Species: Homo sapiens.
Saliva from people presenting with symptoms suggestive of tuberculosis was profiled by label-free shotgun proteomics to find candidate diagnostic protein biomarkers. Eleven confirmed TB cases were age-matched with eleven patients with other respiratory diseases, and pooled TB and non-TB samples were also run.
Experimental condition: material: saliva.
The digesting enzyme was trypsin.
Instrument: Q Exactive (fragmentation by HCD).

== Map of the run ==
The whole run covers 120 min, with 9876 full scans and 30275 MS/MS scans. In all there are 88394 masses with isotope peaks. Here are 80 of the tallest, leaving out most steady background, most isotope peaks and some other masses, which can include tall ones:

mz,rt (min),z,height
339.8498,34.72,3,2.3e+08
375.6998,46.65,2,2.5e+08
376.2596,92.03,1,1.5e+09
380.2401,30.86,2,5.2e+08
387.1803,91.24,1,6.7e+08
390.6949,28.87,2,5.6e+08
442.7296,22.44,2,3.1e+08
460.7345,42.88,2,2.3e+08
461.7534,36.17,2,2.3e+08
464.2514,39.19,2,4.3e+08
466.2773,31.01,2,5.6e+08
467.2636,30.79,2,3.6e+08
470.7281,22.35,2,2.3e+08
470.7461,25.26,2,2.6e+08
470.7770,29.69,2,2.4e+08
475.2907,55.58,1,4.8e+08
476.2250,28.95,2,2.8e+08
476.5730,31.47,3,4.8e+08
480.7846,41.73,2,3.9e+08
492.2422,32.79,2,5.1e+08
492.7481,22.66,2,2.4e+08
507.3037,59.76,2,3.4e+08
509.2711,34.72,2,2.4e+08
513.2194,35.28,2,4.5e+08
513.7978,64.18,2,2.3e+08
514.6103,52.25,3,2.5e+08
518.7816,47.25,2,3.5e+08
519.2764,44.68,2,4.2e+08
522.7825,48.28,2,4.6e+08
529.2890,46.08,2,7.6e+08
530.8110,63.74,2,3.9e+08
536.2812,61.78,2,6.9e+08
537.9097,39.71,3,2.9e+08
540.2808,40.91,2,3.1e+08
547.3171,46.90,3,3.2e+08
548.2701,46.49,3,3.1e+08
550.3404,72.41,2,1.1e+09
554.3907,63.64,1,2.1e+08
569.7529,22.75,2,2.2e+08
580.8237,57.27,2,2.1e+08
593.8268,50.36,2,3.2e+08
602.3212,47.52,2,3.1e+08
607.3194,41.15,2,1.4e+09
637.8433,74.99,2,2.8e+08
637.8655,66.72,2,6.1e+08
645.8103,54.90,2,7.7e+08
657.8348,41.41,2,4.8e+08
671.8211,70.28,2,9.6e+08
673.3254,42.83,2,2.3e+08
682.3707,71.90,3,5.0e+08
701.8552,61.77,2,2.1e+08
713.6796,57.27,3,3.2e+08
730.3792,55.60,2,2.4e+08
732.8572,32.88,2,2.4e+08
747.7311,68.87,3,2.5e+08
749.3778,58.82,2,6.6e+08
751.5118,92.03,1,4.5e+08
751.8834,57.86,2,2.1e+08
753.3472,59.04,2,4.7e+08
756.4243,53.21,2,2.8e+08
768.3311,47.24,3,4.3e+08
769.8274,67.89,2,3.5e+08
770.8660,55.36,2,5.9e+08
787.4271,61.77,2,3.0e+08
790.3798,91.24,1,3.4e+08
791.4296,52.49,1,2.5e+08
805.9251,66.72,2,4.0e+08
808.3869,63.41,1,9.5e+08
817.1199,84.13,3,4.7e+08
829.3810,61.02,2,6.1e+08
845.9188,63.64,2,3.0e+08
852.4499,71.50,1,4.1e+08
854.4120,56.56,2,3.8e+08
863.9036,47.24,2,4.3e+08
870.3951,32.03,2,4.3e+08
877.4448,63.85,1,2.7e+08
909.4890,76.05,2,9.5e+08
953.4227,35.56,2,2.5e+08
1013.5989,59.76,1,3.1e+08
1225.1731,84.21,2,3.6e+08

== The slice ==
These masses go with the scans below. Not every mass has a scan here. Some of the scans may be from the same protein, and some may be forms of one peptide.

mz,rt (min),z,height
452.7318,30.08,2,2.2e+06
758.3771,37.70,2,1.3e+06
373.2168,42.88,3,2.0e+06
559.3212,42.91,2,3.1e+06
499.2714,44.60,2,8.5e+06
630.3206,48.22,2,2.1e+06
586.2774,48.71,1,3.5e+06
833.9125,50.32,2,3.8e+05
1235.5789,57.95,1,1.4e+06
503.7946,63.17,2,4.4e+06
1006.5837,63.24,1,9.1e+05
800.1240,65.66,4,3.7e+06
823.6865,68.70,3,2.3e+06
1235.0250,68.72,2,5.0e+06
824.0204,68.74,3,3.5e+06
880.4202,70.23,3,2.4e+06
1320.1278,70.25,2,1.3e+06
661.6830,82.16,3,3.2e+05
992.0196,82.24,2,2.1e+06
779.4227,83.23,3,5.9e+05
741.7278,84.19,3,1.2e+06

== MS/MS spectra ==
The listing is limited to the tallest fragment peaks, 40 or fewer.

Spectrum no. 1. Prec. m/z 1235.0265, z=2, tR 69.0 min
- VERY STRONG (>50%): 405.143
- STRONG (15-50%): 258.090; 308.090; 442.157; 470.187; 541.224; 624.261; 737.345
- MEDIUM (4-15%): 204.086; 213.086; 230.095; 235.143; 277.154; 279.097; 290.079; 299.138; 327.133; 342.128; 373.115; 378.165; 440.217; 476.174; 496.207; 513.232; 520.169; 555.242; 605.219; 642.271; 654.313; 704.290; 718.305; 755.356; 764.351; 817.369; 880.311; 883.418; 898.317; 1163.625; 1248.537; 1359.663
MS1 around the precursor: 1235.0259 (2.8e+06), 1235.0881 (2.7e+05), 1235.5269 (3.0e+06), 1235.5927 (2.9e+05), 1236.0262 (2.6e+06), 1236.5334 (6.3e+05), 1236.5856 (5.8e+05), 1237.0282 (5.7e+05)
Ranking: {"VYDYYLPDEQATIQYSDPC[+57.0215]E": 0.90}
Source protein: Alpha-2-macroglobulin-like protein 1 (A2ML1, A8K2U0)
Fragment matches: internal PD 213.086; internal PC[+57.0215]-CO 230.095; a2 235.143; internal PC[+57.0215] 258.090; internal YL 277.154; internal YD 279.097; y2-H2O 290.079; internal YY-CO 299.138; y2 308.090; internal YY 327.133; internal PDE 342.128; internal DPC[+57.0215] 373.115; b3 378.165; y3 405.143; internal YYL 440.217; internal YDY 442.157; internal PDEQ 470.187; a4 513.232; y4 520.169; b4 541.224; internal DYYL 555.242; internal YDYY 605.219; internal PDEQAT 642.271; b5 704.290; b6 817.369; y7-H2O 880.311; y7 898.317

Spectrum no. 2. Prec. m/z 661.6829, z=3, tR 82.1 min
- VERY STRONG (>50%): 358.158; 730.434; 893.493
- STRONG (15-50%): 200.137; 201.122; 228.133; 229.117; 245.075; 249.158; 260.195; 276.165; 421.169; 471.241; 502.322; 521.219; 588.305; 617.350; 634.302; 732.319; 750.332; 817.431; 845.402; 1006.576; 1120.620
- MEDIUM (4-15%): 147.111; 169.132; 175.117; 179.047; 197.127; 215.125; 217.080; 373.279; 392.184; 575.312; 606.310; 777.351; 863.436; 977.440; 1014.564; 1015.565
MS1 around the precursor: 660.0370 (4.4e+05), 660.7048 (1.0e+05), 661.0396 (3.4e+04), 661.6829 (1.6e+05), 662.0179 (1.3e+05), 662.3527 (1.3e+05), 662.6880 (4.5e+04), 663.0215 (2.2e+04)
Ranking: {"VEFGTDTLNIYLDELIK": 0.99}
Source protein: Alpha-2-macroglobulin-like protein 1 (A2ML1, A8K2U0)
Fragment matches: y1 147.111; internal LN-CO 200.137; a2 201.122; internal TD 217.080; internal LN 228.133; b2 229.117; internal DE 245.075; y2 260.195; internal LDE 358.158; y3 373.279; internal FGTD 421.169; internal LDEL 471.241; y4 502.322; internal YLDE 521.219; y5 617.350; y6 730.434; b7-H2O 732.319; b7 750.332; b8-H2O 845.402; y7 893.493; b9 977.440; y8 1006.576; y9 1120.620

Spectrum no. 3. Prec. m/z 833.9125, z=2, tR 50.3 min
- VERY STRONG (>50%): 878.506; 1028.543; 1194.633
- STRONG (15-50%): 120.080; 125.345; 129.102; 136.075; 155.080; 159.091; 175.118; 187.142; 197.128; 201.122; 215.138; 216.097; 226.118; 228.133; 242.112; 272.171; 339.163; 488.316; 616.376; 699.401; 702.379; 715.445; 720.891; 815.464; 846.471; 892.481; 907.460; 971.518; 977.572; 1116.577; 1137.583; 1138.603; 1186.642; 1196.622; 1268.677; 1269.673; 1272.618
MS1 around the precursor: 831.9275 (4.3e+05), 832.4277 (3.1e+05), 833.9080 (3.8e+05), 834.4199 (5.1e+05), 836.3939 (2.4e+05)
Ranking: {"EASGQGC[+57.0215]VYVQTVLR": 0.99}
Source protein: Alpha-2-macroglobulin-like protein 1 (A2ML1, A8K2U0)
Fragment matches: imm(Y) 136.075; y1 175.118; internal ASG 216.097; y4 488.316; y5 616.376; y6 715.445; y7 878.506; y8 977.572; y10 1194.633

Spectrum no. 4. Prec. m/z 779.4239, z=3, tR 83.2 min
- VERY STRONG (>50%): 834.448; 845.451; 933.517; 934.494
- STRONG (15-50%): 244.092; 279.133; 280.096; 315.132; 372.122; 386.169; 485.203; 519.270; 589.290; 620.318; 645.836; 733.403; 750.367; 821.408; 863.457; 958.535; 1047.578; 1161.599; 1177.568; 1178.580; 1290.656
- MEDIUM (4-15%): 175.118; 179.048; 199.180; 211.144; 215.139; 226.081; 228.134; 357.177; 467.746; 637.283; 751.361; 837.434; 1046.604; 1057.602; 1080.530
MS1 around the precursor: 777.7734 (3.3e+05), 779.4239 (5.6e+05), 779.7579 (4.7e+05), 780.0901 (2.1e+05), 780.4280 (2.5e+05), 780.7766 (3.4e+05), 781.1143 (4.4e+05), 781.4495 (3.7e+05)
Ranking: {"LPPPSEELALNELVTLTC[+57.0215]LAR": 0.98}
Source protein: Immunoglobulin alpha-2 heavy chain (P0DOX2) (or a close relative)
Fragment matches: y1 175.118; b2 211.144; internal TL 215.139; internal NE-H2O 226.081; internal LN 228.134; internal NE 244.092; internal LNE 357.177; y4 519.270; y5 620.318; internal PPPSEE 637.283; y6 733.403; b7 750.367; y7 834.448; b8 863.457; y8 933.517; b9 934.494; y9 1046.604; b10 1047.578; b12 1290.656

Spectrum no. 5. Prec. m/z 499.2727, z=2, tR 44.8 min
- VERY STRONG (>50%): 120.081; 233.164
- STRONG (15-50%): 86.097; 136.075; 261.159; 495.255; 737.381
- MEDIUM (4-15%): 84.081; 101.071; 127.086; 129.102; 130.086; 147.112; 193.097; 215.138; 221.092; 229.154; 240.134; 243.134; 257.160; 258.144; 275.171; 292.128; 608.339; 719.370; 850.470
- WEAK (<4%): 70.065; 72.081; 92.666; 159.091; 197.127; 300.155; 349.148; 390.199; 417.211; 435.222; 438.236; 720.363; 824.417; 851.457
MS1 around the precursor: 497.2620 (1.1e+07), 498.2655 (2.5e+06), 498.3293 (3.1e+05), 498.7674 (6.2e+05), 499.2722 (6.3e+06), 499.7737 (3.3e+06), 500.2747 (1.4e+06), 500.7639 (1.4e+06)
Ranking: {"FLEIGYQK": 0.99}
Source protein: Alpha-2-macroglobulin-like protein 1 (A2ML1, A8K2U0)
Fragment matches: imm(K-NH3) 84.081; imm(L/I) 86.097; imm(Q) 101.071; imm(F) 120.081; y1-H2O 129.102; y1-NH3 130.086; imm(Y) 136.075; y1 147.112; internal GY-CO 193.097; internal LE-CO 215.138; internal GY 221.092; a2 233.164; internal LE 243.134; y2-H2O 257.160; y2-NH3 258.144; b2 261.159; y2 275.171; internal YQ 292.128; internal EIG 300.155; internal GYQ 349.148; b3 390.199; y3 438.236; y4 495.255; y5 608.339; y6-H2O 719.370; y6 737.381; y7 850.470

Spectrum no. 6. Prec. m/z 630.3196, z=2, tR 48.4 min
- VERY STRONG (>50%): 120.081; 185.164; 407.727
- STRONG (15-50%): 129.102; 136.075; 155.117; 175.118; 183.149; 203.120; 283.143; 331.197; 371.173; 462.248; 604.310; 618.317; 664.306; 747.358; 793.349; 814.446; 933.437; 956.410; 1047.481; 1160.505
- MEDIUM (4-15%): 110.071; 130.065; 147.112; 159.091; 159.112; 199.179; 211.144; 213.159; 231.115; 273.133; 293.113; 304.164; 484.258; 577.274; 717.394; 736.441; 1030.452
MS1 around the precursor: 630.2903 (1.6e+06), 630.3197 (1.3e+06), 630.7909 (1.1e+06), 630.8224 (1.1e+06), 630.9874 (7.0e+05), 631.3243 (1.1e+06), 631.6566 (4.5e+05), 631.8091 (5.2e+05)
Ranking: {"VINWENVTER": 0.99}
Source protein: Superoxide dismutase [Mn], mitochondrial (SOD2, P04179)
Fragment matches: imm(W) 159.091; y1 175.118; a2 185.164; b2 213.159; y2 304.164; y5 618.317; y6 747.358; y7 933.437; y8-NH3 1030.452; y8 1047.481

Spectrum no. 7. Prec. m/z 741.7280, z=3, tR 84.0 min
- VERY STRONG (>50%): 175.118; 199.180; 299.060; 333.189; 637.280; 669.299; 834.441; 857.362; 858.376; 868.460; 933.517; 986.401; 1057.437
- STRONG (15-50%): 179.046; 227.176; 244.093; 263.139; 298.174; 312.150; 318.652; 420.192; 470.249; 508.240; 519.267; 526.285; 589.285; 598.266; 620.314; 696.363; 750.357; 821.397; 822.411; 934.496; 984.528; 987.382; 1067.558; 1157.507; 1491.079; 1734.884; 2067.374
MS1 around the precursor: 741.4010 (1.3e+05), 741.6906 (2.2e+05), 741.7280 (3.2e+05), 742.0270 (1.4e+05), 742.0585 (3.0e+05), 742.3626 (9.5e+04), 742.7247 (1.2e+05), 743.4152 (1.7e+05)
Relative to scan 4, this peptide measures about 113.09 Da lighter. Recurring here: scan 4's y1, y4, y5, y7 and y8. Moved by the same mass: that scan's b7 to 637.280 (b6 here), b8 to 750.357 (b7 here), b9 to 821.397 (b8 here), b10 to 934.496 (b9 here).
Ranking: {"PPPSEELALNELVTLTC[+57.0215]LAR": 0.99}
Source protein: Immunoglobulin alpha-2 heavy chain (P0DOX2) (or a close relative)
Fragment matches: y1 175.118; b5 508.240; y4 519.267; y5 620.314; b6 637.280; b7 750.357; b8 821.397; y7 834.441; y8 933.517; b9 934.496

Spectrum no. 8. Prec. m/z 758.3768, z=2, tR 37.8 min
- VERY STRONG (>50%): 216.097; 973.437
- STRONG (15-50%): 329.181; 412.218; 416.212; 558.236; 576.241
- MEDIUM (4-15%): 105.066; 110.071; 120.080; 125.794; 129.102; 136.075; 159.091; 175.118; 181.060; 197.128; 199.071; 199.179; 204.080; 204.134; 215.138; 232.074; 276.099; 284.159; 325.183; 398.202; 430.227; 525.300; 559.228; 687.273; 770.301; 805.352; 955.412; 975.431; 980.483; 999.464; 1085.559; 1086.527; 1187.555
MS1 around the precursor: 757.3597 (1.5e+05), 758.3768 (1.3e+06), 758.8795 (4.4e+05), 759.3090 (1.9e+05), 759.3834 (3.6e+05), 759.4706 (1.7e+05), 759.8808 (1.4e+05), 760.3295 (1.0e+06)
Ranking: {"SQLTLPATQC[+57.0215]PDGK": 0.99}
Source protein: Immunoglobulin alpha-2 heavy chain (P0DOX2) (or a close relative)
Fragment matches: y1-H2O 129.102; internal LT-H2O 197.128; b2-NH3 199.071; y2 204.134; internal LT 215.138; b2 216.097; b3 329.181; y4-H2O 398.202; b4-H2O 412.218; y4 416.212; b4 430.227; b5-H2O 525.300; y5-H2O 558.236; y5 576.241; y6-NH3 687.273; y7 805.352; y9 973.437; y10 1086.527; y11 1187.555

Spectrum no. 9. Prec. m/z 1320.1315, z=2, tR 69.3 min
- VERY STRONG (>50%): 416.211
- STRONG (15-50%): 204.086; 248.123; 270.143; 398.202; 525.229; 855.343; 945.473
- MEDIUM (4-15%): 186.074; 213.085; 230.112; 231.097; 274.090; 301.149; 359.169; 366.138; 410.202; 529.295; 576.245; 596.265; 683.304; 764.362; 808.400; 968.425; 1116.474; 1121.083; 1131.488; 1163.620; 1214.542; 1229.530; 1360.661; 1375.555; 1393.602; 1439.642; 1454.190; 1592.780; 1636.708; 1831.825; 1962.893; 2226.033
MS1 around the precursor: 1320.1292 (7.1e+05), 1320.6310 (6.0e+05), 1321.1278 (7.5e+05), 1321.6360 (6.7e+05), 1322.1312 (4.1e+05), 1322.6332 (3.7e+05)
Ranking: {"NFPPSQDASGDLYTTSSQLTLPATQ": 0.90}
Source protein: Immunoglobulin alpha-2 heavy chain (P0DOX2) (or a close relative)
Fragment matches: y2-H2O 230.112; y2-NH3 231.097; y2 248.123; internal PAT 270.143; y3-H2O 301.149; b3 359.169; y4-H2O 398.202; internal PPSQ 410.202; y4 416.211; internal PPSQD 525.229; y5 529.295; internal PPSQDA 596.265; b12 1229.530

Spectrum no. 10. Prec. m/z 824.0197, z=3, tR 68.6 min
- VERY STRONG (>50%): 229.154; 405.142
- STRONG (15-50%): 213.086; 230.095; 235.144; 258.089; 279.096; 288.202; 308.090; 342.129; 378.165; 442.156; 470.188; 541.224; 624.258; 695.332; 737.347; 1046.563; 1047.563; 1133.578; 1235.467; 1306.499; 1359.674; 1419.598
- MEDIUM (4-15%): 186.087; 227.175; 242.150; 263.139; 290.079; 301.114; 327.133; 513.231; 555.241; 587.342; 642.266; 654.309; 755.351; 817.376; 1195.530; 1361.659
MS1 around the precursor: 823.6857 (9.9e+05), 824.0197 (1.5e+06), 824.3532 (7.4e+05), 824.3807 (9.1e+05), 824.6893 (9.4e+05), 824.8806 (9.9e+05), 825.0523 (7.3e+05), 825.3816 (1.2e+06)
Ranking: {"VYDYYLPDEQATIQYSDPC[+57.0215]E via the M+1 peak": 0.90}
Source protein: Alpha-2-macroglobulin-like protein 1 (A2ML1, A8K2U0)
Fragment matches: a2 235.144; b2 263.139; y2-H2O 290.079; y2 308.090; internal PDE 342.129; b3 378.165; y3 405.142; internal YDY 442.156; internal PDEQ 470.188; a4 513.231; b4 541.224; internal DYYL 555.241; b6 817.376

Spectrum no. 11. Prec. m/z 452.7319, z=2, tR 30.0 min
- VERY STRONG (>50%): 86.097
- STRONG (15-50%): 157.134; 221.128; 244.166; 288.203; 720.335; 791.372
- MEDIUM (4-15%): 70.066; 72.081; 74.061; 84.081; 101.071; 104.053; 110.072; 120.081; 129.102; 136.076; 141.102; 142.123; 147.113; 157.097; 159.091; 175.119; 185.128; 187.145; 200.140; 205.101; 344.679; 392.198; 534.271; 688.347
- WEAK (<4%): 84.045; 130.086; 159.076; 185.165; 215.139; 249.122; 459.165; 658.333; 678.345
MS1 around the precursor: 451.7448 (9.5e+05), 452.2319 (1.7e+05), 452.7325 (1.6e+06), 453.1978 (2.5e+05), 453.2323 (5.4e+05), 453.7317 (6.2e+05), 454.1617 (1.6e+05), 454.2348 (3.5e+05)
Ranking: {"LAGEMDIR": 0.98}
Source protein: Alpha-2-macroglobulin-like protein 1 (A2ML1, A8K2U0)
Fragment matches: imm(E-H2O) 84.045; imm(L/I) 86.097; imm(M) 104.053; a2 157.134; y1 175.119; b2 185.128; y2 288.203; y4 534.271; y6 720.335; y7 791.372

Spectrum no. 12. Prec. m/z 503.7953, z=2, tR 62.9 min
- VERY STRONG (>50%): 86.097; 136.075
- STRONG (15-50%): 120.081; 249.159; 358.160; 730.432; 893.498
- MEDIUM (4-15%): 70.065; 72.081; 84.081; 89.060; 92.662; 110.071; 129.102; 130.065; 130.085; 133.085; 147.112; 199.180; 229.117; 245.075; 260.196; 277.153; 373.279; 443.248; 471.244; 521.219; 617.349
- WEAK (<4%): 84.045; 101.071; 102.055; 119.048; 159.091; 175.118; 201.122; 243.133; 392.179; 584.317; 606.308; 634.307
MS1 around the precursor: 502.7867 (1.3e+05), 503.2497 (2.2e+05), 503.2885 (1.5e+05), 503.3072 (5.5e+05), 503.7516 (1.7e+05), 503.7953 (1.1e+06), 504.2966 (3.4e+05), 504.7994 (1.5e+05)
Relative to scan 2, the neutral mass is about 976.45 Da lighter. Recurring here: scan 2's y1, y2, y3, y5, y6 and y7.
Ranking: {"IYLDELIK": 0.99}
Source protein: Alpha-2-macroglobulin-like protein 1 (A2ML1, A8K2U0)
Fragment matches: imm(E-H2O) 84.045; imm(K-NH3) 84.081; imm(L/I) 86.097; imm(E) 102.055; y1-H2O 129.102; y1-NH3 130.085; imm(Y) 136.075; y1 147.112; internal LD-CO 201.122; internal LD 229.117; internal EL 243.133; internal DE 245.075; a2 249.159; y2 260.196; b2 277.153; internal LDE 358.160; y3 373.279; internal YLD 392.179; internal LDEL 471.244; internal YLDE 521.219; a5 606.308; y5 617.349; b5 634.307; y6 730.432; y7 893.498

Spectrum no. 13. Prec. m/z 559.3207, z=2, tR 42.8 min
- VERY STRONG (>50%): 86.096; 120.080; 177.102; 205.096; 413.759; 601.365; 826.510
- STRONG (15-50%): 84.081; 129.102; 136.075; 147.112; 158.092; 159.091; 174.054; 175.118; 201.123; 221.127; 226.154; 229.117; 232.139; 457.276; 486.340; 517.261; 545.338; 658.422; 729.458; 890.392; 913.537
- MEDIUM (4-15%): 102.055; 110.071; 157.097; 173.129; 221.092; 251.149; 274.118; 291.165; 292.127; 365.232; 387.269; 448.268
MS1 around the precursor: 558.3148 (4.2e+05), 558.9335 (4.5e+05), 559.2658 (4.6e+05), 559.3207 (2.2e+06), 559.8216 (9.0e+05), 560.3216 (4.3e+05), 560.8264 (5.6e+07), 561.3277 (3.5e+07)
Ranking: {"GFSPKDVLVR": 0.99}
Source protein: Immunoglobulin alpha-2 heavy chain (P0DOX2) (or a close relative)
Fragment matches: imm(K-NH3) 84.081; imm(L/I) 86.096; imm(F) 120.080; y1-NH3 158.092; y1 175.118; a2 177.102; b2 205.096; internal PK 226.154; b3-H2O 274.118; b3 292.127; y6^2 365.232; y3 387.269; y7^2 413.759; y8-H2O^2 448.268; y8^2 457.276; y4 486.340; y5 601.365; y6 729.458; y7 826.510; y8 913.537

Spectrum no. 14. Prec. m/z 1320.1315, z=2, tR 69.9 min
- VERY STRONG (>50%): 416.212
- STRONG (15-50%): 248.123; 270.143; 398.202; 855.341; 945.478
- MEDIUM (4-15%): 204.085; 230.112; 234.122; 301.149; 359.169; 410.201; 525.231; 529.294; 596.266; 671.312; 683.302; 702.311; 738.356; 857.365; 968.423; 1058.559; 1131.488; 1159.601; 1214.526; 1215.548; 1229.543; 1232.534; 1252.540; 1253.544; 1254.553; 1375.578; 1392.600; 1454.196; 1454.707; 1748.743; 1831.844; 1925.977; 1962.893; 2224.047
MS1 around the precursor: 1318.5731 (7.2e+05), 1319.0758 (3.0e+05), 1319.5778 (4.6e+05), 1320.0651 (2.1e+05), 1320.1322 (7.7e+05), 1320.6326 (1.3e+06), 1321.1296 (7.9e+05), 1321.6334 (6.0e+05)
Same precursor as scan 9. Shared peaks include that scan's b3, b12, y2, y4 and y5.
Ranking: {"NFPPSQDASGDLYTTSSQLTLPATQ": 0.90}
Source protein: Immunoglobulin alpha-2 heavy chain (P0DOX2) (or a close relative)
Fragment matches: y2-H2O 230.112; a2 234.122; y2 248.123; internal PAT 270.143; y3-H2O 301.149; b3 359.169; y4-H2O 398.202; internal PPSQ 410.201; y4 416.212; internal PPSQD 525.231; y5 529.294; internal PPSQDA 596.266; b6 671.312; b8 857.365; b12 1229.543; b13-NH3 1375.578; b13 1392.600; b21 2224.047

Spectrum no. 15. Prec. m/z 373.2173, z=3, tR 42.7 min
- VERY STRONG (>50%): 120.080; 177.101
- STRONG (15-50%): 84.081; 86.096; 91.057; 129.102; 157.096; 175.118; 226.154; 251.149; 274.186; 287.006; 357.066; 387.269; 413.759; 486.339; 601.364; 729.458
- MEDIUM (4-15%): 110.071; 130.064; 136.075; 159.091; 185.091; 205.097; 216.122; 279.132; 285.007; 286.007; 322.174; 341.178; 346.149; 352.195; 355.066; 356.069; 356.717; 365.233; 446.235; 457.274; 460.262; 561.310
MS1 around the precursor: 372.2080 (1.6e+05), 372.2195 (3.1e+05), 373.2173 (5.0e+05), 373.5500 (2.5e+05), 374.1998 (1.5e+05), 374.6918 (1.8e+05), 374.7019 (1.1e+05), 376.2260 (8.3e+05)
The same neutral mass as scan 13, in a different charge state and at about the same time. Shared peaks include scan 13's y1, y3, y4, y5, y6, y6^2, y7^2 and y8^2.
Ranking: {"GFSPKDVLVR": 0.99}
Source protein: Immunoglobulin alpha-2 heavy chain (P0DOX2) (or a close relative)
Fragment matches: imm(K-NH3) 84.081; imm(L/I) 86.096; imm(F) 120.080; internal SP-CO 157.096; y1 175.118; a2 177.101; internal SP 185.091; b2 205.097; internal PK 226.154; y2 274.186; internal PKD 341.178; y6-NH3^2 356.717; y6^2 365.233; y3 387.269; y7^2 413.759; y8^2 457.274; y4 486.339; y5 601.364; y6 729.458

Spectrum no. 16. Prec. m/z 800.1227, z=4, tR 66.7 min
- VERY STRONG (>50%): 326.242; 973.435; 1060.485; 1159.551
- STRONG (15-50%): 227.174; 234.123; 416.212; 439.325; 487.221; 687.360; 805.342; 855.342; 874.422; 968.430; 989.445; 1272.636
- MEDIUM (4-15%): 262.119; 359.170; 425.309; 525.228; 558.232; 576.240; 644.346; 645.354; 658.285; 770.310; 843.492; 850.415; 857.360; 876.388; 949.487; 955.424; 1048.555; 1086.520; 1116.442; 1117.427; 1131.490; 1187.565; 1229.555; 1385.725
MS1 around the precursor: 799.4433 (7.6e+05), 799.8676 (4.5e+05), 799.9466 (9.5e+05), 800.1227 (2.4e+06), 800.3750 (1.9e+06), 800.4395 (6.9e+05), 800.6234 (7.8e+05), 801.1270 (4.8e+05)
Ranking: {"NFPPSQDASGDLYTTSSQLTLPATQC[+57.0215]PDGK via the M+1 peak": 0.85}
Source protein: Immunoglobulin alpha-2 heavy chain (P0DOX2) (or a close relative)
Fragment matches: a2 234.123; b2 262.119; b3 359.170; y4 416.212; y9^2 487.221; internal PPSQD 525.228; y5-H2O 558.232; y5 576.240; y7 805.342; y8 876.388; y9-H2O 955.424; y9 973.435; y10 1086.520; b11 1116.442; y11 1187.565

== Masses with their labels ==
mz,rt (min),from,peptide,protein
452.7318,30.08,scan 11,LAGEMDIR,A2ML1
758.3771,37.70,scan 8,SQLTLPATQC[+57.0215]PDGK,Immunoglobulin alpha-2 heavy chain (P0DOX2) (or a close relative)
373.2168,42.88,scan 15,GFSPKDVLVR,Immunoglobulin alpha-2 heavy chain (P0DOX2) (or a close relative)
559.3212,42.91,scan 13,GFSPKDVLVR,Immunoglobulin alpha-2 heavy chain (P0DOX2) (or a close relative)
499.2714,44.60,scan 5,FLEIGYQK,A2ML1
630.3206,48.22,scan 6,VINWENVTER,SOD2
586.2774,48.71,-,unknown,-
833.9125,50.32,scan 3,EASGQGC[+57.0215]VYVQTVLR,A2ML1
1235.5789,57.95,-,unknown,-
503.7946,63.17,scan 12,IYLDELIK,A2ML1
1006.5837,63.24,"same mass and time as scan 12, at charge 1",IYLDELIK,A2ML1
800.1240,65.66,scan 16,NFPPSQDASGDLYTTSSQLTLPATQC[+57.0215]PDGK via the M+1 peak,Immunoglobulin alpha-2 heavy chain (P0DOX2) (or a close relative)
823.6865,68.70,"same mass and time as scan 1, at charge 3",VYDYYLPDEQATIQYSDPC[+57.0215]E,A2ML1
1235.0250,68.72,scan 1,VYDYYLPDEQATIQYSDPC[+57.0215]E,A2ML1
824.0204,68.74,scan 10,VYDYYLPDEQATIQYSDPC[+57.0215]E via the M+1 peak,A2ML1
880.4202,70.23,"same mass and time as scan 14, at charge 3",NFPPSQDASGDLYTTSSQLTLPATQ,Immunoglobulin alpha-2 heavy chain (P0DOX2) (or a close relative)
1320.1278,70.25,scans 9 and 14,NFPPSQDASGDLYTTSSQLTLPATQ,Immunoglobulin alpha-2 heavy chain (P0DOX2) (or a close relative)
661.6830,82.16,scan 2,VEFGTDTLNIYLDELIK,A2ML1
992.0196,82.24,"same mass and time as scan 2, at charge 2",VEFGTDTLNIYLDELIK,A2ML1
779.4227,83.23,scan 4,LPPPSEELALNELVTLTC[+57.0215]LAR,Immunoglobulin alpha-2 heavy chain (P0DOX2) (or a close relative)
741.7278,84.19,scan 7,PPPSEELALNELVTLTC[+57.0215]LAR,Immunoglobulin alpha-2 heavy chain (P0DOX2) (or a close relative)

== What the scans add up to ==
- Scans 1, 2, 3, 5, 10, 11 and 12: 6 peptides of Alpha-2-macroglobulin-like protein 1 (A2ML1, A8K2U0). These scans cover residues 1005-1012, 1146-1153, 1301-1315, 1394-1410 and 1435-1454 of its 1454 residues.
- Scans 4, 7, 8, 9, 13, 14, 15 and 16: 6 peptides of Immunoglobulin alpha-2 heavy chain (P0DOX2). These scans cover residues 167-196 and 335-365 of its 455 residues. Each could also come from a close relative.